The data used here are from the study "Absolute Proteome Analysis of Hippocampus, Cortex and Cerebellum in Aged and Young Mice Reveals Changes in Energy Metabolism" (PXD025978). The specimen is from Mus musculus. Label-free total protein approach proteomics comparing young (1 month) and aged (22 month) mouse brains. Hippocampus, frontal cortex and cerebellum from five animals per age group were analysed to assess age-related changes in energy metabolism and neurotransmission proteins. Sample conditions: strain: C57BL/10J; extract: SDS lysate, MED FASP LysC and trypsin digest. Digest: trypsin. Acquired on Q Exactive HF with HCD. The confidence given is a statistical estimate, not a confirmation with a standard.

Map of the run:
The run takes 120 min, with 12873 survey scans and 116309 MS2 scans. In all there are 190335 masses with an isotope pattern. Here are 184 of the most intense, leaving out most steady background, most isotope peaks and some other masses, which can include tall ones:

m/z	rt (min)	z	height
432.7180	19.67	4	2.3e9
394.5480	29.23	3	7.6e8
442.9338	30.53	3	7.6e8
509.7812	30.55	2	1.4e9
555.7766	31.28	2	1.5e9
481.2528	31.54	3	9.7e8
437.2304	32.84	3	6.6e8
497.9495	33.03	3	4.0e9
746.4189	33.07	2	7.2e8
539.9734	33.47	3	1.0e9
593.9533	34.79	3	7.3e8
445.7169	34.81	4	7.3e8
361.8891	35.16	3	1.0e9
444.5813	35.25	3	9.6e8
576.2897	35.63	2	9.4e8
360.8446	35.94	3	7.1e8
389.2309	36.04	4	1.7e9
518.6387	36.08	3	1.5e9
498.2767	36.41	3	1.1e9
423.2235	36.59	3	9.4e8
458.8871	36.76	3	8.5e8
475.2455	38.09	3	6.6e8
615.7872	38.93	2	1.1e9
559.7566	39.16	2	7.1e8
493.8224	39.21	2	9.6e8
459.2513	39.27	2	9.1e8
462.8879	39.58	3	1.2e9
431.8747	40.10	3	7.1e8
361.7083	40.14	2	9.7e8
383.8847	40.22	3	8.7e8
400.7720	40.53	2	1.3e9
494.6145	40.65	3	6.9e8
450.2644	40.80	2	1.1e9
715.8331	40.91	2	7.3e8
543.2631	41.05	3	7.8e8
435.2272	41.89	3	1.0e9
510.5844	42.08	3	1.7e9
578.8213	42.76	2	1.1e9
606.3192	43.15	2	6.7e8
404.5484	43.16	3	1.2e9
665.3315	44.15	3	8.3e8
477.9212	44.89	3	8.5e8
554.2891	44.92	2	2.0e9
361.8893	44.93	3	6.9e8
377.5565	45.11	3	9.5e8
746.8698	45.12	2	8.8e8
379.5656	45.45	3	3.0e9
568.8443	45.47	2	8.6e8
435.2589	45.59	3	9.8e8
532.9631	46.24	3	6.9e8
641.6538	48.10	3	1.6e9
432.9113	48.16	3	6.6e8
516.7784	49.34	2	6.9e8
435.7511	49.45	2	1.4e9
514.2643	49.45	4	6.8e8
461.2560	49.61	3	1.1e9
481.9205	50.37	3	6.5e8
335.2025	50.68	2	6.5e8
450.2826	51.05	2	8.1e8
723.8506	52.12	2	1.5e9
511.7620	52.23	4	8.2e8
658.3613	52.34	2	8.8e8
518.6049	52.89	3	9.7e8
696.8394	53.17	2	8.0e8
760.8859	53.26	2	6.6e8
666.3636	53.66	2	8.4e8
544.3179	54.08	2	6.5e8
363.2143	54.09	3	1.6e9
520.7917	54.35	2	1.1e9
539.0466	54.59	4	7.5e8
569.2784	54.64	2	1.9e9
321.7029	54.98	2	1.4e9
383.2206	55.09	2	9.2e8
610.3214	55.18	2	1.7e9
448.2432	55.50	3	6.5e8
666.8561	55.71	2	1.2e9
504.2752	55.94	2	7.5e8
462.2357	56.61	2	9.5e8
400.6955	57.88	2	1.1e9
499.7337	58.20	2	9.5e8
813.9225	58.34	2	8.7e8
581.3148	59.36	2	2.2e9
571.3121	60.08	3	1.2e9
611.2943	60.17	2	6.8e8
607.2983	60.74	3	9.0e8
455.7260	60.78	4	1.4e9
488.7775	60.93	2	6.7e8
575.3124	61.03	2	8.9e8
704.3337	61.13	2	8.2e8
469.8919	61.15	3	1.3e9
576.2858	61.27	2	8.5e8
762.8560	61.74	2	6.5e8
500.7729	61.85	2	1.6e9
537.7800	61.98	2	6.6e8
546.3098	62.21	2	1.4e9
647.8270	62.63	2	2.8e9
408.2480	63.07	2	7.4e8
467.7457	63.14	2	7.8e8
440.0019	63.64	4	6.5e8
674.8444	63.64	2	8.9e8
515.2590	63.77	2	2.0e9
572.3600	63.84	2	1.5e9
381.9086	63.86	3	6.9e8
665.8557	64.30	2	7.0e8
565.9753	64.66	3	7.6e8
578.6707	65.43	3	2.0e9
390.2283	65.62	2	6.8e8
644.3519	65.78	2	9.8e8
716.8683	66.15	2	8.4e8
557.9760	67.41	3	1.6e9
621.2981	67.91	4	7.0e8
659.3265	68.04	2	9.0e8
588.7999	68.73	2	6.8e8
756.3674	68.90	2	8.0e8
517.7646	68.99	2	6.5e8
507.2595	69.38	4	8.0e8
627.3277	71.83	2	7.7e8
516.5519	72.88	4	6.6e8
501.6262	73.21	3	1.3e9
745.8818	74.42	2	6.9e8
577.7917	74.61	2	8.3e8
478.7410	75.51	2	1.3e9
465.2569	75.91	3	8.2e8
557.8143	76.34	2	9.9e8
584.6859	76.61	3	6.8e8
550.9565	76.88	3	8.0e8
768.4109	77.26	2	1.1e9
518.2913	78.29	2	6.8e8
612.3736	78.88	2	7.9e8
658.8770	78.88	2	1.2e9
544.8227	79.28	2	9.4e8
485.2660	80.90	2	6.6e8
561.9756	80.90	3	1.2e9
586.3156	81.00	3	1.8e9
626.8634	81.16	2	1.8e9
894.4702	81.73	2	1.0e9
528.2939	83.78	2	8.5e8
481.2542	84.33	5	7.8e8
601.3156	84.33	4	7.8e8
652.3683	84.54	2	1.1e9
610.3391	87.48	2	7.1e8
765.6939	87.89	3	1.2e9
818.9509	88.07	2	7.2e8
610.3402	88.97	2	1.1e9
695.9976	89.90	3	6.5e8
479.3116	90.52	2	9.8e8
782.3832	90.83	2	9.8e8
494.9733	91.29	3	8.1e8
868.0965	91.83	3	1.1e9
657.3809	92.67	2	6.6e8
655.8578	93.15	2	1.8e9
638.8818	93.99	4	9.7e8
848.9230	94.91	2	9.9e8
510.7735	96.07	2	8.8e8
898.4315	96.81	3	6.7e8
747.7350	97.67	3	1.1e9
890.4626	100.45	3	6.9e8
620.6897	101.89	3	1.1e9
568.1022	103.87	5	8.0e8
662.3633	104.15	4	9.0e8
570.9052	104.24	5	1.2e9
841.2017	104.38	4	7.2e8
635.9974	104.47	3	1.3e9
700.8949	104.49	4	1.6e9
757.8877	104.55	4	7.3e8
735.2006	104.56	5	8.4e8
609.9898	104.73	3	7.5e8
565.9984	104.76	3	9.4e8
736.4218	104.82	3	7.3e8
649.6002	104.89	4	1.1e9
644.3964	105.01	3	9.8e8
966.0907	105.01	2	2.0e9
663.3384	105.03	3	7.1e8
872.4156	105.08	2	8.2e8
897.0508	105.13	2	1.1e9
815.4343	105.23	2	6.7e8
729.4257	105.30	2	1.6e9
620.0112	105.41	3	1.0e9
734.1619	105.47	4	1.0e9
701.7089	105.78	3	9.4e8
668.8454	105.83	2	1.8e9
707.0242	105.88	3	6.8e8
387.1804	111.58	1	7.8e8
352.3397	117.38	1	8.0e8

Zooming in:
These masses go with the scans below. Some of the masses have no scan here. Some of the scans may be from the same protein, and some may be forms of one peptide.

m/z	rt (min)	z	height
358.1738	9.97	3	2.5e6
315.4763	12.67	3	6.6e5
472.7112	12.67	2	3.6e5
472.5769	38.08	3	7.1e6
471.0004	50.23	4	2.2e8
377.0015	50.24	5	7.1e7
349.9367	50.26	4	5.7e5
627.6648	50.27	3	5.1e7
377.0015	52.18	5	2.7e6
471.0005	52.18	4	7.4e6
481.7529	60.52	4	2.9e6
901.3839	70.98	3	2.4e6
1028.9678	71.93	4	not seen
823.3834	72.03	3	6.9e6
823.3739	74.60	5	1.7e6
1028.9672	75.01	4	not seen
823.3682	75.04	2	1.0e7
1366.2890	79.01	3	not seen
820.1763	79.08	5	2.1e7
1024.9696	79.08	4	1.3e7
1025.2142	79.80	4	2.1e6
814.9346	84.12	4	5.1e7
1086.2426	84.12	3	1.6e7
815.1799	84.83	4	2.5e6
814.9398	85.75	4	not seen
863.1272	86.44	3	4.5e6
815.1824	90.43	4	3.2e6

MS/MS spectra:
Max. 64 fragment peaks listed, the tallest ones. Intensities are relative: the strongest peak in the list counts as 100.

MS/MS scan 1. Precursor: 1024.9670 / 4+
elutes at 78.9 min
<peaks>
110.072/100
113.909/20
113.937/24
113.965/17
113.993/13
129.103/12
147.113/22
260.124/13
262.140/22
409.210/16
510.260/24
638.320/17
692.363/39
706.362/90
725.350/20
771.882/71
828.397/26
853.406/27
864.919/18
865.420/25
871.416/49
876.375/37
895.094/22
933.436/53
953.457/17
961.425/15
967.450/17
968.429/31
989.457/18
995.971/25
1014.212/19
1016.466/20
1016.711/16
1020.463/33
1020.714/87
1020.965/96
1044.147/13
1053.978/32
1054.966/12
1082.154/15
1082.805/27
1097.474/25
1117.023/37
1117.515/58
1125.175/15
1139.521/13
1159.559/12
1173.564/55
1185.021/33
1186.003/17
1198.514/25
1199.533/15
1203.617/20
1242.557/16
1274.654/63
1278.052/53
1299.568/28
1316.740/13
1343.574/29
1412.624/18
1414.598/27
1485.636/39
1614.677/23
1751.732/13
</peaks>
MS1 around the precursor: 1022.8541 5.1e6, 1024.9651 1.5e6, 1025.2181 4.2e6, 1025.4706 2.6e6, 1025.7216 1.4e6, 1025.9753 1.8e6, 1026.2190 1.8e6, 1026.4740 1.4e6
Peaks accounted for: 110.072 (imm H); 129.103 (y1-18); 147.113 (y1); 260.124 (b3); 262.140 (y2); 409.210 (y3); 510.260 (y4); 638.320 (y6); 706.362 (b13(2+)); 725.350 (y7); 771.882 (b14(2+)); 828.397 (b21(3+)); 853.406 (y8); 864.919 (b15(2+)); 865.420 (b15(2+) 13C); 871.416 (b22(3+)); 876.375 (y16(2+)); 895.094 (b23(3+)); 933.436 (b24(3+)); 968.429 (y9); 995.971 (b17(2+)); 1020.463 (prec-18(4+)); 1020.714 (prec-17(4+)); 1020.965 (prec-17(4+) 13C); 1053.978 (y19(2+)); 1082.154 (b28(3+)); 1097.474 (y10); 1117.023 (b19(2+)); 1173.564 (b20(2+)); 1185.021 (y21(2+)); 1198.514 (y11); 1203.617 (b11); 1274.654 (b12); 1278.052 (y22(2+)); 1299.568 (y12); 1343.574 (y23(2+)); 1414.598 (y13); 1485.636 (y14); 1614.677 (y15); 1751.732 (y16)
ID: TGTLTQNRMTVAHMWFDNQIHEADTTEDQSGATFDK
Probability correct: 99%
Next best: none

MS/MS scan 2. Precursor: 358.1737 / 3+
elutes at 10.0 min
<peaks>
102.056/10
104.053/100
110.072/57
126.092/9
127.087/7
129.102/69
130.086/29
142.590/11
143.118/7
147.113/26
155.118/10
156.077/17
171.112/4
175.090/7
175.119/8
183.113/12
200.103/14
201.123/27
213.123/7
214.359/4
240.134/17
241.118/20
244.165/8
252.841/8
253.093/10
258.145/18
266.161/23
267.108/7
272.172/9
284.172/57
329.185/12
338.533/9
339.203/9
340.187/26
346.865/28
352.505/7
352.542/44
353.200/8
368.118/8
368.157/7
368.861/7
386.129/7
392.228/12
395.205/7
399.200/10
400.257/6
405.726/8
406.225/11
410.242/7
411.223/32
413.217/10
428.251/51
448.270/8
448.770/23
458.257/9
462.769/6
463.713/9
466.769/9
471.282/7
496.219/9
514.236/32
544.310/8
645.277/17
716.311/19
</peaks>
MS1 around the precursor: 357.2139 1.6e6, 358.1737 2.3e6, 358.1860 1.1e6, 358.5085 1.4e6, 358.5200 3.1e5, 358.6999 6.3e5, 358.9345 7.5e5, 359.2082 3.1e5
Peaks accounted for: 102.056 (imm E); 104.053 (imm M); 110.072 (imm H); 129.102 (y1-18); 130.086 (y1-17); 142.590 (y2(2+)); 143.118 (internal VA-28); 147.113 (y1); 171.112 (internal VA); 200.103 (y3(2+)); 240.134 (b2-18); 241.118 (b2-17); 253.093 (internal DH); 258.145 (b2); 266.161 (y2-18); 284.172 (y2); 339.203 (b3-18); 340.187 (b3-17); 352.505 (prec-17(3+)); 368.118 (internal DDH); 399.200 (y3); 400.257 (a4); 410.242 (b4-18); 411.223 (b4-17); 428.251 (b4); 463.713 (b8(2+)); 496.219 (y4-18); 716.311 (y6)
ID: KEVAMDDHK
Probability correct: 99%
Next best: none

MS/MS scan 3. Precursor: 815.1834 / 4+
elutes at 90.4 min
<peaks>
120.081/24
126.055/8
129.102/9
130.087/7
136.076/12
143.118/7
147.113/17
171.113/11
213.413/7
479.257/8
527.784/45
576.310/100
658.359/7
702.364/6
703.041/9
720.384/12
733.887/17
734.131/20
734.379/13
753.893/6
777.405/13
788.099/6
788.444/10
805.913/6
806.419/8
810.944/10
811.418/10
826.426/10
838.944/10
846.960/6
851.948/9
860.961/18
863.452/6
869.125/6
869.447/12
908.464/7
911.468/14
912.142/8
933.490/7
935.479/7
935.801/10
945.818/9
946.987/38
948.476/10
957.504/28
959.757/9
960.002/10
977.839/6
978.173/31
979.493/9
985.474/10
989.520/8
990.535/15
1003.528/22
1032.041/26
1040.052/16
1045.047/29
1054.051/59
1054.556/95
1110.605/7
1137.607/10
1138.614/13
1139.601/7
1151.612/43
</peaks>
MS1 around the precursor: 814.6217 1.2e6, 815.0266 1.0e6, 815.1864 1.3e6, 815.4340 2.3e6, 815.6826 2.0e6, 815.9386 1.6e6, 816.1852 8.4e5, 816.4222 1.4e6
Peaks accounted for: 129.102 (y1-18); 130.087 (y1-17); 143.118 (a2); 147.113 (y1); 171.113 (b2); 479.257 (y8(2+)); 527.784 (y9(2+)); 576.310 (y10(2+)); 658.359 (y5); 703.041 (b20(3+)); 777.405 (b14(2+)); 805.913 (b15(2+)); 806.419 (b15(2+) 13C); 911.468 (b17(2+)); 946.987 (b18(2+)); 957.504 (y8); 985.474 (b9); 1003.528 (b19(2+)); 1045.047 (b20-18(2+)); 1054.051 (b20(2+)); 1054.556 (y9); 1151.612 (y10)
ID: GLTN[Deamidated]QRAQDILARDGPNALTPPPTTPEWVK
Probability correct: 35%
Next best: another sequence or form, probability 65%

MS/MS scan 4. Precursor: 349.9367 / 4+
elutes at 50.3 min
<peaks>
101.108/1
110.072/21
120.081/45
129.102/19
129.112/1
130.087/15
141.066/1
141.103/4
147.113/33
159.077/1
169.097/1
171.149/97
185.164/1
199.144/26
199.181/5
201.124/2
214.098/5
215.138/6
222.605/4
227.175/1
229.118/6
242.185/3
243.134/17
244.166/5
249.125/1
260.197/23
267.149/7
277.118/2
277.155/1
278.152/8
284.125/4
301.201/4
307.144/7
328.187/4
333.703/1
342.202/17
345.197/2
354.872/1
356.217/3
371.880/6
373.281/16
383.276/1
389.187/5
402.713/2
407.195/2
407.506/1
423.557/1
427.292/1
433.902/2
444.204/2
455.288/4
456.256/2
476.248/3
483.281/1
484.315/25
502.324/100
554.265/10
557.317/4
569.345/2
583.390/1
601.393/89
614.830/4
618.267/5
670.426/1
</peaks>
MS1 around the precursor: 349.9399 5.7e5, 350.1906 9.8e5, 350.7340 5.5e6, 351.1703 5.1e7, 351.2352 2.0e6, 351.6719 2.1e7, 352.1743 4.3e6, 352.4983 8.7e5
Peaks accounted for: 101.108 (imm K); 110.072 (imm H); 129.102 (y1-18); 130.087 (y1-17); 141.103 (a2); 147.113 (y1); 169.097 (b2); 222.605 (y4(2+)); 277.155 (b5(2+)); 284.125 (b3); 307.144 (y3); 333.703 (b6(2+)); 371.880 (y10(3+)); 433.902 (y12(3+)); 444.204 (y4); 557.317 (y10(2+)); 614.830 (y11(2+)); 618.267 (y6)
ID: PADLRIISSHGCK
Probability correct: 90%
Next best: none

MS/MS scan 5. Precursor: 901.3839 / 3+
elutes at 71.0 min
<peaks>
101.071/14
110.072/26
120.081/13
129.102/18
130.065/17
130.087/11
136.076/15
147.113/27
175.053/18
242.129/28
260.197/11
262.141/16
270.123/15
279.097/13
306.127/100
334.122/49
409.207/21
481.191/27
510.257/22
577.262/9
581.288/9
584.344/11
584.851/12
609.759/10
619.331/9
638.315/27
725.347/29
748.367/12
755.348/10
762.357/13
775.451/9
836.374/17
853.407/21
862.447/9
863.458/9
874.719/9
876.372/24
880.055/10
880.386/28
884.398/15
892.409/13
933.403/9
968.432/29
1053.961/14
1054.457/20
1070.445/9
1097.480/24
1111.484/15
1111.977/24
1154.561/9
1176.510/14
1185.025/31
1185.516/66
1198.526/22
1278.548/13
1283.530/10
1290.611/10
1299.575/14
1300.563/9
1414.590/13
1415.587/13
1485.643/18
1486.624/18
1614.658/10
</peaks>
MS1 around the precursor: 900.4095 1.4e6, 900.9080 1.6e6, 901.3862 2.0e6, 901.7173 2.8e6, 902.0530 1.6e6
Against scan 1, this peptide measures about 1394.71 Da lighter. Shared peaks include scan 1's y11, y12, y13, y14, y15, y16(2+), y19(2+) and y21(2+).
Peaks accounted for: 101.071 (imm Q); 110.072 (imm H); 120.081 (imm F); 129.102 (y1-18); 130.087 (y1-17); 147.113 (y1); 262.141 (y2); 270.123 (b2-64); 306.127 (a2); 334.122 (b2); 409.207 (y3); 481.191 (b3); 510.257 (y4); 581.288 (y5); 638.315 (y6); 725.347 (y7); 836.374 (y8-17); 853.407 (y8); 876.372 (y16(2+)); 880.055 (prec-64(3+)); 880.386 (prec-64(3+) 13C); 933.403 (b7-18); 968.432 (y9); 1053.961 (y19(2+)); 1054.457 (y19(2+) 13C); 1070.445 (b8-18); 1097.480 (y10); 1111.484 (y20(2+)); 1111.977 (y20(2+) 13C); 1176.510 (y21-17(2+)); 1185.025 (y21(2+)); 1198.526 (y11); 1299.575 (y12); 1414.590 (y13); 1415.587 (y13 13C); 1485.643 (y14); 1486.624 (b12-18); 1614.658 (y15)
ID: M[Oxidation]WFDNQIHEADTTEDQSGATFDK
Probability correct: 85%
Next best: MW[Oxidation]FDNQIHEADTTEDQSGATFDK, probability 15%

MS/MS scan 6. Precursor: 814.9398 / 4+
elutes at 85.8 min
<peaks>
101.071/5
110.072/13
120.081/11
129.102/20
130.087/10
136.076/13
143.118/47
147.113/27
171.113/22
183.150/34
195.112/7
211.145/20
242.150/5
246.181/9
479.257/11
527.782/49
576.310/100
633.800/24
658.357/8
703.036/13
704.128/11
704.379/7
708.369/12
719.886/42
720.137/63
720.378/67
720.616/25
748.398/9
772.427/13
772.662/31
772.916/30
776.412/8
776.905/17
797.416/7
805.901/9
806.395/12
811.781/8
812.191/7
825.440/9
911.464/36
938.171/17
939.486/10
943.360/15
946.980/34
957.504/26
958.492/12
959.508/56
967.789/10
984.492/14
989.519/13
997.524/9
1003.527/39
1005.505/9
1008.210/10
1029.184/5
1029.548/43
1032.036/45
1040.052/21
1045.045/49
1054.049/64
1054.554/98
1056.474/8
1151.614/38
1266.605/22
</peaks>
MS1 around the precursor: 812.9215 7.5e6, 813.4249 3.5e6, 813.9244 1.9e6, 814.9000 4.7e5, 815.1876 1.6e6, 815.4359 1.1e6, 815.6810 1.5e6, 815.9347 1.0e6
Peaks accounted for: 101.071 (imm Q); 129.102 (y1-18); 130.087 (y1-17); 143.118 (a2); 147.113 (y1); 171.113 (b2); 246.181 (y2); 479.257 (y8(2+)); 527.782 (y9(2+)); 576.310 (y10(2+)); 658.357 (y5); 776.905 (b14(2+)); 939.486 (y8-18); 957.504 (y8); 984.492 (b9); 1029.548 (y28(3+)); 1045.045 (b20-17(2+)); 1054.554 (y9); 1151.614 (y10)
ID: GLTNQRAQDILARDGPNALTPPPTTPEWVK
Probability correct: 90%
Next best: none

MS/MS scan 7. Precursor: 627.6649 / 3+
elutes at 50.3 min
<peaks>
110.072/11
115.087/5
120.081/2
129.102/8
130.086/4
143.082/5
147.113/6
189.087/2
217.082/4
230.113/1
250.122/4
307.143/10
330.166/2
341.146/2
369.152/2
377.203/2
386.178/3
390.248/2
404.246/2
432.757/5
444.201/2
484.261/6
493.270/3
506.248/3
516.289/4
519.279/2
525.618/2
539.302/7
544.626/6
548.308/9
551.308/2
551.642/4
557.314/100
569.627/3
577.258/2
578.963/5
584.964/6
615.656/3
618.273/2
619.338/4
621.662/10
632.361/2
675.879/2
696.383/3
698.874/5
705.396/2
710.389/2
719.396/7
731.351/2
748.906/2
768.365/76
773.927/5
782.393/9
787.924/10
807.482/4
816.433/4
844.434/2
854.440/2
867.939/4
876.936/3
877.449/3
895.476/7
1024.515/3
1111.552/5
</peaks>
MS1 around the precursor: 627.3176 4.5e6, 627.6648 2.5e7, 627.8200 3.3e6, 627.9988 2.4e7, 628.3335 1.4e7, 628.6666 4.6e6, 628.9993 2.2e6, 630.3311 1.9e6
Against scan 4, the neutral mass is about 484.26 Da heavier. The peaks in common include scan 4's y1, y3, y4, y6 and y10(2+). Shifted by that mass, divided by the ion's charge: scan 4's b3 to 768.365 (b8 here), b5(2+) to 519.279 (b10(2+) here).
Peaks accounted for: 110.072 (imm H); 129.102 (y1-18); 130.086 (y1-17); 147.113 (y1); 250.122 (y2); 307.143 (y3); 369.152 (b4-17); 386.178 (b4); 444.201 (y4); 519.279 (b10(2+)); 548.308 (y10-18(2+)); 551.308 (y15(3+)); 551.642 (y15(3+) 13C); 557.314 (y10(2+)); 618.273 (y6); 621.662 (prec-18(3+)); 632.361 (b12(2+)); 675.879 (b13(2+)); 698.874 (y13(2+)); 710.389 (b14-18(2+)); 719.396 (b14(2+)); 731.351 (y7); 768.365 (b8); 787.924 (b15(2+)); 816.433 (b16(2+)); 844.434 (y8); 867.939 (b17(2+))
ID: GGDRVPADLRIISSHGCK
Probability correct: 99%
Next best: none

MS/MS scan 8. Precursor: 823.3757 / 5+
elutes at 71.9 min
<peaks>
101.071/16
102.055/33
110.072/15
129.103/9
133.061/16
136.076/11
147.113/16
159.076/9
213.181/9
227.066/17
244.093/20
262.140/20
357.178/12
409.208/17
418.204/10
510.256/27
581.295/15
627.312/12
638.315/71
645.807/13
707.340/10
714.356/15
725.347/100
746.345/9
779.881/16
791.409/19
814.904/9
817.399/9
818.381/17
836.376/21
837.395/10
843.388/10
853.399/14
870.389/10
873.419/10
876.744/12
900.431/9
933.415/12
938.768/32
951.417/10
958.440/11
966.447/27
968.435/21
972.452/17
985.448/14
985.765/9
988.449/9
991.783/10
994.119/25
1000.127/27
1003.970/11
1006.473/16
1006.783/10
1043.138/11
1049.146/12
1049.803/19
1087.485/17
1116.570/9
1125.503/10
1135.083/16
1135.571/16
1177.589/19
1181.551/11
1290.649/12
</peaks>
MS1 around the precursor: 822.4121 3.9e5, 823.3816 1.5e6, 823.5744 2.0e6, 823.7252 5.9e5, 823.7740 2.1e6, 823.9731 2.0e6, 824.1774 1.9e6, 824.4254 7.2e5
Against scan 1, the neutral mass is about 16.00 Da heavier. Recurring here: that scan's y1, y2, y3, y4, y6, y7, y8 and y9. Shifted by that mass, divided by the ion's charge: scan 1's b12 to 1290.649, b13(2+) to 714.356, b14(2+) to 779.881, b17(2+) to 1003.970, b20(2+) to 1181.551.
Peaks accounted for: 101.071 (imm Q); 102.055 (imm E); 110.072 (imm H); 129.103 (y1-18); 147.113 (y1); 159.076 (b2); 244.093 (internal DQ); 262.140 (y2); 409.208 (y3); 418.204 (y8-18(2+)); 510.256 (y4); 581.295 (y5); 638.315 (y6); 707.340 (y7-18); 714.356 (b13(2+)); 725.347 (y7); 779.881 (b14(2+)); 836.376 (y8-17); 853.399 (y8); 876.744 (b22(3+)); 900.431 (b23(3+)); 938.768 (b24(3+)); 951.417 (y9-17); 968.435 (y9); 972.452 (b25(3+)); 1003.970 (b17(2+)); 1049.146 (b27(3+)); 1087.485 (b28(3+)); 1181.551 (b20(2+)); 1290.649 (b12)
ID: TGTLTQNRM[Oxidation]TVAHMWFDNQIHEADTTEDQSGATFDK
Probability correct: 98%
Next best: none
Likely also present: HISPDQLPVEYGGTMTDPDGNPK (3+, m/z 823.39): 627.312 (y6); 791.409 (b7); 843.388 (y8); 1116.570 (b10)

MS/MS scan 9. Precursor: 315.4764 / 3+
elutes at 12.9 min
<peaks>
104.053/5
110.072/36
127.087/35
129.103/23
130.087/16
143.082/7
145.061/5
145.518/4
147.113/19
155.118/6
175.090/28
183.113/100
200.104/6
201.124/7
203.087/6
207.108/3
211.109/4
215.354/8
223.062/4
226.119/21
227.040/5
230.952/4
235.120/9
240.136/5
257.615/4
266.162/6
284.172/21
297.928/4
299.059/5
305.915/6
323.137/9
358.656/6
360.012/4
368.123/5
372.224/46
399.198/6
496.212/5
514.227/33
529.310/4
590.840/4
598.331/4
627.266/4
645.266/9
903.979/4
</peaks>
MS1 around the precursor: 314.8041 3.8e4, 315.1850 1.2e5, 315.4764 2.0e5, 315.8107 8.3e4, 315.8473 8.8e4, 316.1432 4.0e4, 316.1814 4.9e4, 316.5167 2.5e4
Relative to scan 2, the neutral mass is about 128.09 Da lighter. Shared peaks include scan 2's y1, y2, y3 and y3(2+).
Peaks accounted for: 104.053 (imm M); 110.072 (imm H); 129.103 (y1-18); 130.087 (y1-17); 147.113 (y1); 200.104 (y3(2+)); 201.124 (a2); 211.109 (b2-18); 257.615 (y4(2+)); 266.162 (y2-18); 284.172 (y2); 323.137 (y5(2+)); 358.656 (y6(2+)); 368.123 (internal DDH); 399.198 (y3); 496.212 (y4-18); 514.227 (y4); 645.266 (y5)
ID: EVAMDDHK
Probability correct: 99%
Next best: none

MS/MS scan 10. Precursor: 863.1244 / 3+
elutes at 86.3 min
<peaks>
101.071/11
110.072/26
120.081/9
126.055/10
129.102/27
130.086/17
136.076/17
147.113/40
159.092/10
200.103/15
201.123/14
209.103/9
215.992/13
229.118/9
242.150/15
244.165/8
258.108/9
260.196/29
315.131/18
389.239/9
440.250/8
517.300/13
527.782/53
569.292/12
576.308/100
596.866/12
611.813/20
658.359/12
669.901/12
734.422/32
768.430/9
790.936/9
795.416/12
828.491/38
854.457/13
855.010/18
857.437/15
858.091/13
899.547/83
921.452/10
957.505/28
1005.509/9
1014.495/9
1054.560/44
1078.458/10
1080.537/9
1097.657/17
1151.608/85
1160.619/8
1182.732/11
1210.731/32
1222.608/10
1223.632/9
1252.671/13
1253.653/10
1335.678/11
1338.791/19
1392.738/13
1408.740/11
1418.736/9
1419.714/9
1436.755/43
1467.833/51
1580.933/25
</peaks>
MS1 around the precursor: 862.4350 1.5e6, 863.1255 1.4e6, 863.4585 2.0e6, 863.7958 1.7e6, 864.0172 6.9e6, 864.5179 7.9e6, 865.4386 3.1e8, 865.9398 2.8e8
Compared with scan 6, this peptide measures about 669.38 Da lighter. Recurring here: scan 6's y1, y5, y8, y9, y9(2+), y10 and y10(2+).
Peaks accounted for: 101.071 (imm Q); 129.102 (y1-18); 130.086 (y1-17); 147.113 (y1); 159.092 (imm W); 200.103 (b2); 201.123 (internal DI-28); 229.118 (internal DI); 315.131 (b3); 527.782 (y9(2+)); 576.308 (y10(2+)); 611.813 (b12(2+)); 658.359 (y5); 768.430 (b7); 857.437 (prec-17(3+)); 957.505 (y8); 1005.509 (b20-17(2+)); 1054.560 (y9); 1151.608 (y10); 1222.608 (b12); 1252.671 (y11); 1418.736 (b14-18); 1419.714 (b14-17); 1436.755 (b14)
ID: AQDILARDGPNALTPPPTTPEWVK
Probability correct: 90%
Next best: none
Likely also present: VRVIVNFAPTIQEIK (2+, m/z 864.02): 260.196 (y2); 389.239 (y3); 517.300 (y4); 899.547 (b8); 1210.731 (b11); 1338.791 (b12); 1467.833 (b13)

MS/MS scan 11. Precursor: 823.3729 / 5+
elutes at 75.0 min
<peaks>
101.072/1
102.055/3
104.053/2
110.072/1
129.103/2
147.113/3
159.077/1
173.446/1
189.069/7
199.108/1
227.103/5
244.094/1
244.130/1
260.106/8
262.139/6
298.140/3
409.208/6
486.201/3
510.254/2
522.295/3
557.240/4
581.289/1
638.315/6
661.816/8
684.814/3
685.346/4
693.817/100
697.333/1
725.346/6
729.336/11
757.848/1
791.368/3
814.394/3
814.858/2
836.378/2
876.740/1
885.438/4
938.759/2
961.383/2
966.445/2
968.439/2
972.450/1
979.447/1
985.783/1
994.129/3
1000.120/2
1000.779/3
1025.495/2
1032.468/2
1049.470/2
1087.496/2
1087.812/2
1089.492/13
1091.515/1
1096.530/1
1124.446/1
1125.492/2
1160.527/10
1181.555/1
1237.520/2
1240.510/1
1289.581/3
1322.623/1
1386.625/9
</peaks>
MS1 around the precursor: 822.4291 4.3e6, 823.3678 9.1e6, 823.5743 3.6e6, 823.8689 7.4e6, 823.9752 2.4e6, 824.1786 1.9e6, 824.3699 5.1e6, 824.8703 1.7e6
Peaks accounted for: 101.072 (imm Q); 102.055 (imm E); 104.053 (imm M); 110.072 (imm H); 129.103 (y1-18); 147.113 (y1); 159.077 (b2); 244.130 (y2-18); 262.139 (y2); 409.208 (y3); 510.254 (y4); 581.289 (y5); 638.315 (y6); 725.346 (y7); 836.378 (y8-17); 876.740 (b22(3+)); 938.759 (b24(3+)); 968.439 (y9); 972.450 (b25(3+)); 1087.496 (b28(3+)); 1181.555 (b20(2+))
ID: TGTLTQNRMTVAHM[Oxidation]WFDNQIHEADTTEDQSGATFDK
Probability correct: 45%
Next best: TGTLTQNRM[Oxidation]TVAHMWFDNQIHEADTTEDQSGATFDK, probability 40%
Likely also present: MGAPEAGM[Oxidation]AEYLFDK (2+, m/z 823.37): 189.069 (b2); 260.106 (b3); 486.201 (b5); 522.295 (y4); 557.240 (b6); 814.394 (y6); 885.438 (y7); 1032.468 (y8); 1089.492 (y9); 1160.527 (y10); 1237.520 (b12); 1386.625 (y12)

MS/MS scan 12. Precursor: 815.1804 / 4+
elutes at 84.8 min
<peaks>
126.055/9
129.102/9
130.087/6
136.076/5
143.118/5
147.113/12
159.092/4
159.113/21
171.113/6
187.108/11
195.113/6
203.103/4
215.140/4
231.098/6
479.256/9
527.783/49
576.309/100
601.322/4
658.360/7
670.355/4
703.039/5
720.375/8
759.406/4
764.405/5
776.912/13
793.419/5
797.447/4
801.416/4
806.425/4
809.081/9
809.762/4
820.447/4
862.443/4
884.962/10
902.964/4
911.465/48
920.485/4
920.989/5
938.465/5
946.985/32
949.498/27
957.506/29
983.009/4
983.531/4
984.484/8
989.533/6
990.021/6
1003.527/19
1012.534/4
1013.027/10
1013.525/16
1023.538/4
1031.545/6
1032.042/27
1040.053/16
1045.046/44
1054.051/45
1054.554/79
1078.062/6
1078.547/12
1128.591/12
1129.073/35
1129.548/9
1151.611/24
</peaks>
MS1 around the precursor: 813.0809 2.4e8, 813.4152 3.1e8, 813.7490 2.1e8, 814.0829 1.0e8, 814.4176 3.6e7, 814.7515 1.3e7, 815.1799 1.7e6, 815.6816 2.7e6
Compared with scan 6, this peptide measures about 0.96 Da heavier. Recurring here: scan 6's y1, y5, y8, y8(2+), y9, y9(2+), y10 and y10(2+).
Peaks accounted for: 129.102 (y1-18); 130.087 (y1-17); 143.118 (a2); 147.113 (y1); 159.092 (imm W); 171.113 (b2); 195.113 (internal PP); 203.103 (internal TT); 215.140 (internal LT); 479.256 (y8(2+)); 527.783 (y9(2+)); 576.309 (y10(2+)); 658.360 (y5); 703.039 (b20(3+)); 759.406 (y6); 776.912 (b14(2+)); 911.465 (b17(2+)); 938.465 (b18-17(2+)); 946.985 (b18(2+)); 957.506 (y8); 984.484 (b9); 1003.527 (b19(2+)); 1045.046 (b20-18(2+)); 1054.051 (b20(2+)); 1054.554 (y9); 1151.611 (y10)
ID: GLTNQRAQDILARDGPN[Deamidated]ALTPPPTTPEWVK
Probability correct: 85%
Next best: another sequence or form, probability 15%

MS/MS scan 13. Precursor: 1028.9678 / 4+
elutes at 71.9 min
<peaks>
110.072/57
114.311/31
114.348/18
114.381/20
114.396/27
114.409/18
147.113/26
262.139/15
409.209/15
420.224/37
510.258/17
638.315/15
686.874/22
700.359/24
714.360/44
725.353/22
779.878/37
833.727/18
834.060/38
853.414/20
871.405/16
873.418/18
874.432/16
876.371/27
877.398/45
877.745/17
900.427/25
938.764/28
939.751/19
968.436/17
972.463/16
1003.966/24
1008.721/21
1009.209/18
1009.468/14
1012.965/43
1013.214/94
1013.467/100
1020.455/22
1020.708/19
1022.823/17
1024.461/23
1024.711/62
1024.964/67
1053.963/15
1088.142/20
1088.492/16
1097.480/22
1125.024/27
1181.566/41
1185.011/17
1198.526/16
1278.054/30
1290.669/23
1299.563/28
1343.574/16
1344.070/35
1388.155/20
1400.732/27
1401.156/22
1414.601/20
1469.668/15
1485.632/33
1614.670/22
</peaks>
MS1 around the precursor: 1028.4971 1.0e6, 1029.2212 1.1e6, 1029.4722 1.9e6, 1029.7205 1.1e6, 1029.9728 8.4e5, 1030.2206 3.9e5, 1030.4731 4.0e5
The same neutral mass as scan 8, in a different charge state and at about the same time. Shared peaks include that scan's y1, y2, y3, y4, y6, y7, y8 and y9.
Peaks accounted for: 110.072 (imm H); 147.113 (y1); 262.139 (y2); 409.209 (y3); 510.258 (y4); 638.315 (y6); 714.360 (b13(2+)); 725.353 (y7); 779.878 (b14(2+)); 833.727 (b21(3+)); 834.060 (b21(3+) 13C); 853.414 (y8); 876.371 (y16(2+)); 900.427 (b23(3+)); 938.764 (b24(3+)); 968.436 (y9); 972.463 (b25(3+)); 1003.966 (b17(2+)); 1012.965 (prec-64(4+)); 1013.214 (prec-64(4+) 13C); 1013.467 (prec-64(4+) 13C2); 1024.461 (prec-18(4+)); 1024.711 (prec-17(4+)); 1024.964 (prec-17(4+) 13C); 1053.963 (y19(2+)); 1097.480 (y10); 1125.024 (b19(2+)); 1181.566 (b20(2+)); 1185.011 (y21(2+)); 1198.526 (y11); 1278.054 (y22(2+)); 1290.669 (b12); 1299.563 (y12); 1343.574 (y23(2+)); 1344.070 (y23(2+) 13C); 1414.601 (y13); 1485.632 (y14); 1614.670 (y15)
ID: TGTLTQNRM[Oxidation]TVAHMWFDNQIHEADTTEDQSGATFDK
Probability correct: 99%
Next best: none

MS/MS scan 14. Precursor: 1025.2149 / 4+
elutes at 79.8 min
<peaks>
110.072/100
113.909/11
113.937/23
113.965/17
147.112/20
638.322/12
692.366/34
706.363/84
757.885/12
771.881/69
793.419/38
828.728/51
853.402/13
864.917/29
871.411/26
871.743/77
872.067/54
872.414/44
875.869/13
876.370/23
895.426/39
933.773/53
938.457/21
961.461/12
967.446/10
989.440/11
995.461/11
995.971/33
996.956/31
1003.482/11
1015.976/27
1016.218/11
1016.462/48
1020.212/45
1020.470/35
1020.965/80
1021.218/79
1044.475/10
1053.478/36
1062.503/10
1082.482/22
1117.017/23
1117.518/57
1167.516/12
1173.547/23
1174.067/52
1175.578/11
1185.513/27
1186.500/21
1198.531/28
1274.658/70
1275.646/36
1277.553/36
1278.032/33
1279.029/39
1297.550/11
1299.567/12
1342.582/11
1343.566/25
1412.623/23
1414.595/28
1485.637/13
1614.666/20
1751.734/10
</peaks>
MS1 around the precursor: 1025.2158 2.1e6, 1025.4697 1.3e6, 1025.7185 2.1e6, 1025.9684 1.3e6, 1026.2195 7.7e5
Relative to scan 1, this peptide measures about 0.99 Da heavier. Shared peaks include scan 1's y8, y11, y12, y13, y14, y15, y16 and y16(2+). Shifted by that mass, divided by the ion's charge: scan 1's b19(2+) to 1117.518, b20(2+) to 1174.067, b21(3+) to 828.728, b22(3+) to 871.743, b23(3+) to 895.426.
Peaks accounted for: 110.072 (imm H); 147.112 (y1); 638.322 (y6); 706.363 (b13(2+)); 771.881 (b14(2+)); 828.728 (b21(3+)); 853.402 (y8); 864.917 (b15(2+)); 871.743 (b22(3+)); 876.370 (y16(2+)); 895.426 (b23(3+)); 933.773 (b24(3+)); 938.457 (b16(2+)); 967.446 (b25(3+)); 995.971 (b17(2+)); 996.956 (y18(2+)); 1003.482 (b9); 1020.965 (prec-17(4+)); 1021.218 (prec-17(4+) 13C); 1044.475 (b18-18(2+)); 1053.478 (b18(2+)); 1082.482 (b28(3+)); 1117.518 (b19(2+)); 1174.067 (b20(2+)); 1185.513 (y21(2+)); 1198.531 (y11); 1274.658 (b12); 1299.567 (y12); 1414.595 (y13); 1485.637 (y14); 1614.666 (y15); 1751.734 (y16)
ID: TGTLTQNRMTVAHMWFDN[Deamidated]QIHEADTTEDQSGATFDK
Probability correct: 98%
Next best: none

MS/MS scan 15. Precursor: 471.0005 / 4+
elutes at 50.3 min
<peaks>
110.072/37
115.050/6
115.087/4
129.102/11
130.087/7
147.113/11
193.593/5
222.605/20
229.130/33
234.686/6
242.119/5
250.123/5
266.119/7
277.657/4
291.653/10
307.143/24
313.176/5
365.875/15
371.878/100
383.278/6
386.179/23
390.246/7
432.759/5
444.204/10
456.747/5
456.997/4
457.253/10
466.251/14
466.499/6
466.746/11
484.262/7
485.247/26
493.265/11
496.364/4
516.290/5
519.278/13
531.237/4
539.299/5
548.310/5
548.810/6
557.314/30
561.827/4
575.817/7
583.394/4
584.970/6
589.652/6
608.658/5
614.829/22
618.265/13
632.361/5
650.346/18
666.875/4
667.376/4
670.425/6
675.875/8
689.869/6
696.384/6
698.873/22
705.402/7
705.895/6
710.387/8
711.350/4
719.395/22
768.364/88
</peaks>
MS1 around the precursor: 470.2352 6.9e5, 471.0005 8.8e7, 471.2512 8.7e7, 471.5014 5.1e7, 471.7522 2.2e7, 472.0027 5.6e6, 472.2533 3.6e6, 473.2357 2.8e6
Same neutral mass as scan 7, at another charge and at about the same time. Recurring here: scan 7's b14(2+), y1, y2, y3, y4, y6, y10(2+) and y13(2+).
Peaks accounted for: 110.072 (imm H); 115.050 (b2); 129.102 (y1-18); 130.087 (y1-17); 147.113 (y1); 193.593 (b4(2+)); 222.605 (y4(2+)); 250.123 (y2); 266.119 (y5(2+)); 291.653 (b6(2+)); 307.143 (y3); 371.878 (y10(3+)); 383.278 (internal LRI); 386.179 (b4); 444.204 (y4); 456.747 (y17(4+)); 456.997 (y17(4+) 13C); 457.253 (a5); 466.251 (y13(3+)); 466.499 (prec-18(4+)); 466.746 (prec-17(4+)); 485.247 (b5); 496.364 (internal LRII); 519.278 (b10(2+)); 531.237 (y5); 548.310 (y10-18(2+)); 548.810 (y10-18(2+) 13C); 557.314 (y10(2+)); 575.817 (b11(2+)); 589.652 (y16(3+)); 608.658 (y17(3+)); 614.829 (y11(2+)); 618.265 (y6); 632.361 (b12(2+)); 650.346 (y12(2+)); 666.875 (b13-18(2+)); 667.376 (b13-18(2+) 13C); 675.875 (b13(2+)); 689.869 (y13-18(2+)); 698.873 (y13(2+)); 710.387 (b14-18(2+)); 719.395 (b14(2+)); 768.364 (b8)
ID: GGDRVPADLRIISSHGCK
Probability correct: 99%
Next best: none

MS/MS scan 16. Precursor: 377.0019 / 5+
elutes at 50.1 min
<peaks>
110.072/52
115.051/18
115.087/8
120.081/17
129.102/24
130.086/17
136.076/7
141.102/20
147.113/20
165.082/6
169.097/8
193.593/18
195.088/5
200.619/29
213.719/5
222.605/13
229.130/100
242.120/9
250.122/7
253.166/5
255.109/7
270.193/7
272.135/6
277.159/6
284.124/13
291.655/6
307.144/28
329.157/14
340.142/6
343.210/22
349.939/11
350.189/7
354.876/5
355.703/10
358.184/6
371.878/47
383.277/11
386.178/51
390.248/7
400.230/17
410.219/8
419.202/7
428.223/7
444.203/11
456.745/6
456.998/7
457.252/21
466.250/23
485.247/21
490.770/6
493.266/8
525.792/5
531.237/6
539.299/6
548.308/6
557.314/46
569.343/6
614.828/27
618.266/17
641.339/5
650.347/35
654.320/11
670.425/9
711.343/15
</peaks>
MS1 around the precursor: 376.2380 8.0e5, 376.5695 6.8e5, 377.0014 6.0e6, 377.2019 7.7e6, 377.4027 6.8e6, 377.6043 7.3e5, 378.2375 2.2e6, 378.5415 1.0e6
The same neutral mass as scan 15, in a different charge state and at about the same time. Shared peaks include scan 15's y4(2+), y5, y6, y10(2+), y10(3+), y11(2+), y12(2+) and y13(3+).
Peaks accounted for: 110.072 (imm H); 115.051 (b2); 129.102 (y1-18); 130.086 (y1-17); 141.102 (internal PA-28); 147.113 (y1); 169.097 (internal PA); 193.593 (b4(2+)); 195.088 (internal HG); 222.605 (y4(2+)); 250.122 (y2); 270.193 (internal LR); 272.135 (internal DR); 284.124 (internal PAD); 291.655 (b6(2+)); 307.144 (y3); 329.157 (internal GDR); 358.184 (a4); 371.878 (y10(3+)); 383.277 (internal LRI); 386.178 (b4); 410.219 (y11(3+)); 428.223 (internal GDRV); 444.203 (y4); 457.252 (a5); 466.250 (y13(3+)); 485.247 (b5); 531.237 (y5); 548.308 (y10-18(2+)); 557.314 (y10(2+)); 614.828 (y11(2+)); 618.266 (y6); 641.339 (y12-18(2+)); 650.347 (y12(2+))
ID: GGDRVPADLRIISSHGCK
Probability correct: 99%
Next best: none

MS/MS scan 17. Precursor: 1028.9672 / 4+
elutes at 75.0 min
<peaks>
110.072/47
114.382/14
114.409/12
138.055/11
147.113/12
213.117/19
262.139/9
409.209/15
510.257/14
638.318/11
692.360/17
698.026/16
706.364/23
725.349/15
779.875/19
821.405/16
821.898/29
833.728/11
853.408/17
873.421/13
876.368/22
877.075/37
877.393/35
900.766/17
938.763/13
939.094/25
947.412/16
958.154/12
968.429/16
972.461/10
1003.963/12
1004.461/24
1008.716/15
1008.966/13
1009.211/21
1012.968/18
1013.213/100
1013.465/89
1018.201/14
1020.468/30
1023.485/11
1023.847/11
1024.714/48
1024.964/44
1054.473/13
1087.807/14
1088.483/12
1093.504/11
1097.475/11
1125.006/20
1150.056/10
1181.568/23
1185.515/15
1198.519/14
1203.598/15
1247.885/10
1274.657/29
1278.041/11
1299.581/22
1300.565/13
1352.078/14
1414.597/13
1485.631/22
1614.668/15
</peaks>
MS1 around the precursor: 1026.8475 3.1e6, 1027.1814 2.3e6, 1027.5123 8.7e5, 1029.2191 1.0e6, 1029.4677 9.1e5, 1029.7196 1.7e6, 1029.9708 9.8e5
The same precursor as scan 13, but 3 min later. A modification may sit on another residue here, which would move the fragments between the two sites. Shared peaks include scan 13's y10, y11, y12, y13, y14, y15, y16(2+) and y22(2+).
Peaks accounted for: 110.072 (imm H); 147.113 (y1); 262.139 (y2); 409.209 (y3); 510.257 (y4); 638.318 (y6); 706.364 (b13(2+)); 725.349 (y7); 779.875 (b14(2+)); 833.728 (b21(3+)); 853.408 (y8); 876.368 (y16(2+)); 938.763 (b24(3+)); 939.094 (b24(3+) 13C); 968.429 (y9); 972.461 (b25(3+)); 1003.963 (b17(2+)); 1004.461 (b17(2+) 13C); 1012.968 (prec-64(4+)); 1024.714 (prec-17(4+)); 1024.964 (prec-17(4+) 13C); 1097.475 (y10); 1125.006 (b19(2+)); 1181.568 (b20(2+)); 1198.519 (y11); 1203.598 (b11); 1274.657 (b12); 1278.041 (y22(2+)); 1299.581 (y12); 1414.597 (y13); 1485.631 (y14); 1614.668 (y15)
ID: TGTLTQNRMTVAHM[Oxidation]WFDNQIHEADTTEDQSGATFDK
Probability correct: 98%
Next best: none

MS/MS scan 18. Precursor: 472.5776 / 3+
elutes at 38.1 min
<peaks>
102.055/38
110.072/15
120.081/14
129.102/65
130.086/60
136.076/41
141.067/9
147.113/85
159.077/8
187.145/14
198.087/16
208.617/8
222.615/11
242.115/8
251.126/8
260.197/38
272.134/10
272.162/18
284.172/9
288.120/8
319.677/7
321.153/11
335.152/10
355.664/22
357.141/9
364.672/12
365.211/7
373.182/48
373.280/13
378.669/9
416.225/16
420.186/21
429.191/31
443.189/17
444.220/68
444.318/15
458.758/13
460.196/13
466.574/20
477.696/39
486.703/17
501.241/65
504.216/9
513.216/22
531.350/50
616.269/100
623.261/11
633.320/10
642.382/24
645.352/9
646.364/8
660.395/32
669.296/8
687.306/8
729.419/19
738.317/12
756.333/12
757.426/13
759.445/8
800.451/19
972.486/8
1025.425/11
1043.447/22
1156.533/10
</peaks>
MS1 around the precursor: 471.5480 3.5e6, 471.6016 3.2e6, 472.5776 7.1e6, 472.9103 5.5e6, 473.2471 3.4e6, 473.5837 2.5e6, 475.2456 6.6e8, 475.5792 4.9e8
Peaks accounted for: 102.055 (imm E); 129.102 (y1-18); 130.086 (y1-17); 141.067 (internal AS[Dehydrated]); 147.113 (y1); 159.077 (internal SA); 187.145 (y3(2+)); 222.615 (b4(2+)); 242.115 (b5-18(2+)); 251.126 (b5(2+)); 260.197 (y2); 272.134 (b2); 272.162 (internal SAL); 288.120 (internal DTA); 335.152 (b7-18(2+)); 357.141 (internal AS[Dehydrated]ES); 365.211 (y7(2+)); 373.182 (b3); 373.280 (y3); 378.669 (b8(2+)); 416.225 (a4); 443.189 (b9(2+)); 444.220 (b4); 444.318 (y4); 466.574 (prec-18(3+)); 477.696 (b10-18(2+)); 486.703 (b10(2+)); 501.241 (b5); 513.216 (b11-18(2+)); 531.350 (y5); 616.269 (b6); 642.382 (y6-18); 660.395 (y6); 669.296 (b7-18); 687.306 (b7); 729.419 (y7); 738.317 (b8-18); 756.333 (b8); 800.451 (y8); 972.486 (y10); 1025.425 (b11-18); 1043.447 (b11); 1156.533 (b12)
ID: RDTAGDAS[Dehydrated]ESALLK
Probability correct: 90%
Next best: none

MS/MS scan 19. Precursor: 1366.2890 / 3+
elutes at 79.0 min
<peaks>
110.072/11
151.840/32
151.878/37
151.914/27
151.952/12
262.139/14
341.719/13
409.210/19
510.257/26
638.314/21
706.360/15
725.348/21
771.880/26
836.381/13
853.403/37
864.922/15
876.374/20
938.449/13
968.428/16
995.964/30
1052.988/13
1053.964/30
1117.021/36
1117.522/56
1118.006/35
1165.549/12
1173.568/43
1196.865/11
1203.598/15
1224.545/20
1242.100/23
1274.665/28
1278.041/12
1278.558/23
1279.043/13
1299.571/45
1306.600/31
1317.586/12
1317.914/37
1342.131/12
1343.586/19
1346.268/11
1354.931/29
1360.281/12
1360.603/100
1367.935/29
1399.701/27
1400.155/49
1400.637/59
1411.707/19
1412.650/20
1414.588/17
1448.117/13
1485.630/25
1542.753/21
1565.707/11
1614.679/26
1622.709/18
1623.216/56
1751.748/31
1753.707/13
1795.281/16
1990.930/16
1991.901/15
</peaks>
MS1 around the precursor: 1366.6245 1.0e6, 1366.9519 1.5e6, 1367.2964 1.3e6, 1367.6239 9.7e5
The same neutral mass as scan 1, in a different charge state and at about the same time. Shared peaks include scan 1's y13, y14, y15, y16, y16(2+), y19(2+), y22(2+) and y23(2+).
Peaks accounted for: 110.072 (imm H); 262.139 (y2); 409.210 (y3); 510.257 (y4); 638.314 (y6); 706.360 (b13(2+)); 725.348 (y7); 771.880 (b14(2+)); 836.381 (y8-17); 853.403 (y8); 864.922 (b15(2+)); 876.374 (y16(2+)); 938.449 (b16(2+)); 968.428 (y9); 995.964 (b17(2+)); 1052.988 (b18(2+)); 1053.964 (y19(2+)); 1117.021 (b19(2+)); 1117.522 (b19(2+) 13C); 1173.568 (b20(2+)); 1203.598 (b11); 1242.100 (b21(2+)); 1274.665 (b12); 1278.041 (y22(2+)); 1299.571 (y12); 1306.600 (b22(2+)); 1342.131 (b23(2+)); 1343.586 (y23(2+)); 1360.281 (prec-18(3+)); 1360.603 (prec-17(3+)); 1411.707 (b13); 1414.588 (y13); 1485.630 (y14); 1542.753 (b14); 1614.679 (y15); 1622.709 (b28(2+)); 1623.216 (b28(2+) 13C); 1751.748 (y16); 1990.930 (b17)
ID: TGTLTQNRMTVAHMWFDNQIHEADTTEDQSGATFDK
Probability correct: 99%
Next best: none

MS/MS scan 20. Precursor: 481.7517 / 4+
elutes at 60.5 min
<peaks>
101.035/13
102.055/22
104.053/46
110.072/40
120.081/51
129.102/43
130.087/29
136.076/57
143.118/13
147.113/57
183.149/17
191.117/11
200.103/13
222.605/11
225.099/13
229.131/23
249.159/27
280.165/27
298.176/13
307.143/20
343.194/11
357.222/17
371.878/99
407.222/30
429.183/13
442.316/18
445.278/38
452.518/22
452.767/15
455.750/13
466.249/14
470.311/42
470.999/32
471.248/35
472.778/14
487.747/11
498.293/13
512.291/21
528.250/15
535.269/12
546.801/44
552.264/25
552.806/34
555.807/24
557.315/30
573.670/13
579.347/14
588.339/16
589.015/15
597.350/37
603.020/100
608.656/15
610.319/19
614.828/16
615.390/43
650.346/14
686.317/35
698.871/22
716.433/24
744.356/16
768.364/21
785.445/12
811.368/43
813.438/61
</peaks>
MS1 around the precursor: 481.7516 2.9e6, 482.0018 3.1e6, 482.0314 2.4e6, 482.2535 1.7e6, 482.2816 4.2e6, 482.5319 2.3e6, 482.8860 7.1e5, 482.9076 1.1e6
Against scan 16, the neutral mass is about 43.00 Da heavier. Recurring here: scan 16's y1, y3, y4(2+), y10(2+), y10(3+), y11(2+), y12(2+) and y13(3+). Moved by the same mass: scan 16's b4 to 429.183, b5 to 528.250.
Peaks accounted for: 101.035 (b1); 110.072 (imm H); 129.102 (y1-18); 130.087 (y1-17); 147.113 (y1); 222.605 (y4(2+)); 307.143 (y3); 371.878 (y10(3+)); 429.183 (b4); 466.249 (y13(3+)); 470.311 (internal RIIS); 528.250 (b5); 557.315 (y10(2+)); 608.656 (y17(3+)); 614.828 (y11(2+)); 650.346 (y12(2+)); 698.871 (y13(2+)); 811.368 (b8)
ID: [Carbamyl]-GGDRVPADLRIISSHGCK
Probability correct: 75%
Next best: another sequence or form, probability 25%

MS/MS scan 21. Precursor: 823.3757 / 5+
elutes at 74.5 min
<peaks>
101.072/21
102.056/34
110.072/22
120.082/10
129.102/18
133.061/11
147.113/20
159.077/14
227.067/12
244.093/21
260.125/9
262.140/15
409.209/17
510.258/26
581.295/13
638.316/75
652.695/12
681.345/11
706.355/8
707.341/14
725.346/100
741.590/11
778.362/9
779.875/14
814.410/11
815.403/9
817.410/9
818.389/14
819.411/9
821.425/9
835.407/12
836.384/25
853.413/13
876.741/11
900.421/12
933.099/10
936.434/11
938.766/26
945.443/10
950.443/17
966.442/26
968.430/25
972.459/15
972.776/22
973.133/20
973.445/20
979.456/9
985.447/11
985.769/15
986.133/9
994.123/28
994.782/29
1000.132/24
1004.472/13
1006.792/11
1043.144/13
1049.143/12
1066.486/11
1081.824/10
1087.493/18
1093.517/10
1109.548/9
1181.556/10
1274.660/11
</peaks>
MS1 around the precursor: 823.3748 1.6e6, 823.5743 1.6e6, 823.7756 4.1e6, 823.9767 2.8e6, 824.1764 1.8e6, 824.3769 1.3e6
The same precursor as scan 8, but 3 min later. A modification may sit on another residue here, which would move the fragments between the two sites. The peaks in common include that scan's y2, y3, y4, y5, y6, y7, y8 and y9.
Peaks accounted for: 101.072 (imm Q); 102.056 (imm E); 110.072 (imm H); 120.082 (imm F); 129.102 (y1-18); 147.113 (y1); 159.077 (b2); 244.093 (internal DQ); 260.125 (b3); 262.140 (y2); 409.209 (y3); 510.258 (y4); 581.295 (y5); 638.316 (y6); 706.355 (b13(2+)); 707.341 (y7-18); 725.346 (y7); 779.875 (b14(2+)); 835.407 (y8-18); 836.384 (y8-17); 853.413 (y8); 876.741 (b22(3+)); 900.421 (b23(3+)); 938.766 (b24(3+)); 968.430 (y9); 972.459 (b25(3+)); 1049.143 (b27(3+)); 1087.493 (b28(3+)); 1181.556 (b20(2+)); 1274.660 (b12)
ID: TGTLTQNRMTVAHM[Oxidation]WFDNQIHEADTTEDQSGATFDK
Probability correct: 95%
Next best: none

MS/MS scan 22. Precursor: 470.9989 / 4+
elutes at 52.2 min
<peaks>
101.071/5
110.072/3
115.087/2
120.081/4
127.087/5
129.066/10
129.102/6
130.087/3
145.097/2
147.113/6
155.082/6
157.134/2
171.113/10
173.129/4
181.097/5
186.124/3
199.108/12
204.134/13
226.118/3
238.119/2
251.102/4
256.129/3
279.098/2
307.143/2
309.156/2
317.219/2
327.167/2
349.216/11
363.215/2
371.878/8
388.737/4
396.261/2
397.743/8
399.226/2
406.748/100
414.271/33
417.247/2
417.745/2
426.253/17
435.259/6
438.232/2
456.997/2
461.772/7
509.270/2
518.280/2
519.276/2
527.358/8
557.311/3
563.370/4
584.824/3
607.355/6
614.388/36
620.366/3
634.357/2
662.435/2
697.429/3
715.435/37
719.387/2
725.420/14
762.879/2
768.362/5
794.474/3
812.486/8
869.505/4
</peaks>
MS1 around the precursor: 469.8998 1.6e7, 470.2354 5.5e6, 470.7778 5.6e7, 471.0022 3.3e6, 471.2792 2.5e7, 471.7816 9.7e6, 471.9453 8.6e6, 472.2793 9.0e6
The same neutral mass as scan 7, in a different charge state, but 2 min later. Recurring here: that scan's b8, b10(2+), b14(2+), y1, y3 and y10(2+).
Peaks accounted for: 110.072 (imm H); 129.102 (y1-18); 130.087 (y1-17); 147.113 (y1); 307.143 (y3); 327.167 (b7(2+)); 371.878 (y10(3+)); 519.276 (b10(2+)); 557.311 (y10(2+)); 719.387 (b14(2+)); 768.362 (b8)
ID: GGDRVPADLRIISSHGCK
Probability correct: 90%
Next best: none
Likely also present: AGPTSLPLGK (2+, m/z 470.78): 129.066 (b2); 204.134 (y2); 226.118 (b3); 317.219 (y3); 414.271 (y4); 527.358 (y5); 614.388 (y6); 715.435 (y7); 812.486 (y8); 869.505 (y9)

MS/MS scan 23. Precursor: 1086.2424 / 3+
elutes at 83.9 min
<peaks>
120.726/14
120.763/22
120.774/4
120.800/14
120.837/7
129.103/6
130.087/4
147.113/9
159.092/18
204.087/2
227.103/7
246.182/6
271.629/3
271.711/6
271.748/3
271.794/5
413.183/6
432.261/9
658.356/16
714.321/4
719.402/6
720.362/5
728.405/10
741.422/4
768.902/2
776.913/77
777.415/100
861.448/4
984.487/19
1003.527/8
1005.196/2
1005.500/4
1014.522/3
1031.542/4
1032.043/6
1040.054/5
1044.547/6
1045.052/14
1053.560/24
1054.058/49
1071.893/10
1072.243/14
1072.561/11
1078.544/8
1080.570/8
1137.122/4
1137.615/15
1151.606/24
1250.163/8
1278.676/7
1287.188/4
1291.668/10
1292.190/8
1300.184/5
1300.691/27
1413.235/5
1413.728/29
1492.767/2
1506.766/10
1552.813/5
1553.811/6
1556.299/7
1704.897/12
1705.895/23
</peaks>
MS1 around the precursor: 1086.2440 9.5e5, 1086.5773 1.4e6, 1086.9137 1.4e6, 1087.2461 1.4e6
Same neutral mass as scan 6, at another charge, but 2 min earlier. Recurring here: that scan's b9, b14(2+), y1, y2, y5 and y10.
Peaks accounted for: 129.103 (y1-18); 130.087 (y1-17); 147.113 (y1); 159.092 (imm W); 246.182 (y2); 413.183 (internal PEW); 432.261 (y3); 658.356 (y5); 719.402 (b13(2+)); 776.913 (b14(2+)); 777.415 (b14(2+) 13C); 984.487 (b9); 1044.547 (b20-18(2+)); 1045.052 (b20-17(2+)); 1053.560 (b20(2+)); 1054.058 (b20(2+) 13C); 1080.570 (y20(2+)); 1137.122 (y21(2+)); 1151.606 (y10); 1291.668 (b25-17(2+)); 1300.184 (b25(2+)); 1413.235 (b27(2+)); 1552.813 (b14); 1553.811 (b14 13C); 1704.897 (y16); 1705.895 (y16 13C)
ID: GLTNQRAQDILARDGPNALTPPPTTPEWVK
Probability correct: 90%
Next best: none

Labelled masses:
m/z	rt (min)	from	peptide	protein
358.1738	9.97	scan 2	KEVAMDDHK	Atp1a2
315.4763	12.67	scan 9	EVAMDDHK	Atp1a2
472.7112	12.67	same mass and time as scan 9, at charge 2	EVAMDDHK	Atp1a2
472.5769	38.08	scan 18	RDTAGDAS[Dehydrated]ESALLK	Atp1a2
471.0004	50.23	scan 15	GGDRVPADLRIISSHGCK	Atp1a2
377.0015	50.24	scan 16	GGDRVPADLRIISSHGCK	Atp1a2
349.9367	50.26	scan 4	PADLRIISSHGCK	Atp1a2
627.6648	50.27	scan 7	GGDRVPADLRIISSHGCK	Atp1a2
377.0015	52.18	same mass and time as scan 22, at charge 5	GGDRVPADLRIISSHGCK	Atp1a2
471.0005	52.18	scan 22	GGDRVPADLRIISSHGCK	Atp1a2
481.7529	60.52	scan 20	[Carbamyl]-GGDRVPADLRIISSHGCK (uncertain)	Atp1a2, if the peptide is right
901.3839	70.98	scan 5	M[Oxidation]WFDNQIHEADTTEDQSGATFDK (site uncertain)	Atp1a2
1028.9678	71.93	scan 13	TGTLTQNRM[Oxidation]TVAHMWFDNQIHEADTTEDQSGATFDK	Atp1a2
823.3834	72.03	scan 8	TGTLTQNRM[Oxidation]TVAHMWFDNQIHEADTTEDQSGATFDK	Atp1a2
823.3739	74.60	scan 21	TGTLTQNRMTVAHM[Oxidation]WFDNQIHEADTTEDQSGATFDK	Atp1a2
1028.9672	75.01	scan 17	TGTLTQNRMTVAHM[Oxidation]WFDNQIHEADTTEDQSGATFDK	Atp1a2
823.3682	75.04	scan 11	TGTLTQNRMTVAHM[Oxidation]WFDNQIHEADTTEDQSGATFDK (site uncertain)	Atp1a2
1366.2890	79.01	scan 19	TGTLTQNRMTVAHMWFDNQIHEADTTEDQSGATFDK	Atp1a2
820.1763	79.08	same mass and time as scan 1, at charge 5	TGTLTQNRMTVAHMWFDNQIHEADTTEDQSGATFDK	Atp1a2
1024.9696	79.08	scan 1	TGTLTQNRMTVAHMWFDNQIHEADTTEDQSGATFDK	Atp1a2
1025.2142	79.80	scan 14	TGTLTQNRMTVAHMWFDN[Deamidated]QIHEADTTEDQSGATFDK	Atp1a2
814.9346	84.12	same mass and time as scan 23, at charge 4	GLTNQRAQDILARDGPNALTPPPTTPEWVK	Atp1a2
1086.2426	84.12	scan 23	GLTNQRAQDILARDGPNALTPPPTTPEWVK	Atp1a2
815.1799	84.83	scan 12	GLTNQRAQDILARDGPN[Deamidated]ALTPPPTTPEWVK	Atp1a2
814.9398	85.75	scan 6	GLTNQRAQDILARDGPNALTPPPTTPEWVK	Atp1a2
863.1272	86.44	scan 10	AQDILARDGPNALTPPPTTPEWVK	Atp1a2
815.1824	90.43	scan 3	GLTN[Deamidated]QRAQDILARDGPNALTPPPTTPEWVK (only a guess)	Atp1a2, if the peptide is right

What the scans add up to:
- Scans 1, 2, 4, 5, 6, 7, 8, 9, 10, 11, 12, 13, 14, 15, 16, 17, 18, 19, 21, 22 and 23: 9 peptides of Sodium/potassium-transporting ATPase subunit alpha-2 (Atp1a2, Q6PIE5). These scans cover residues 35-43, 60-89, 193-210, 376-411 and 443-456 of its 1020 residues. Scans 3 and 20 may belong here too.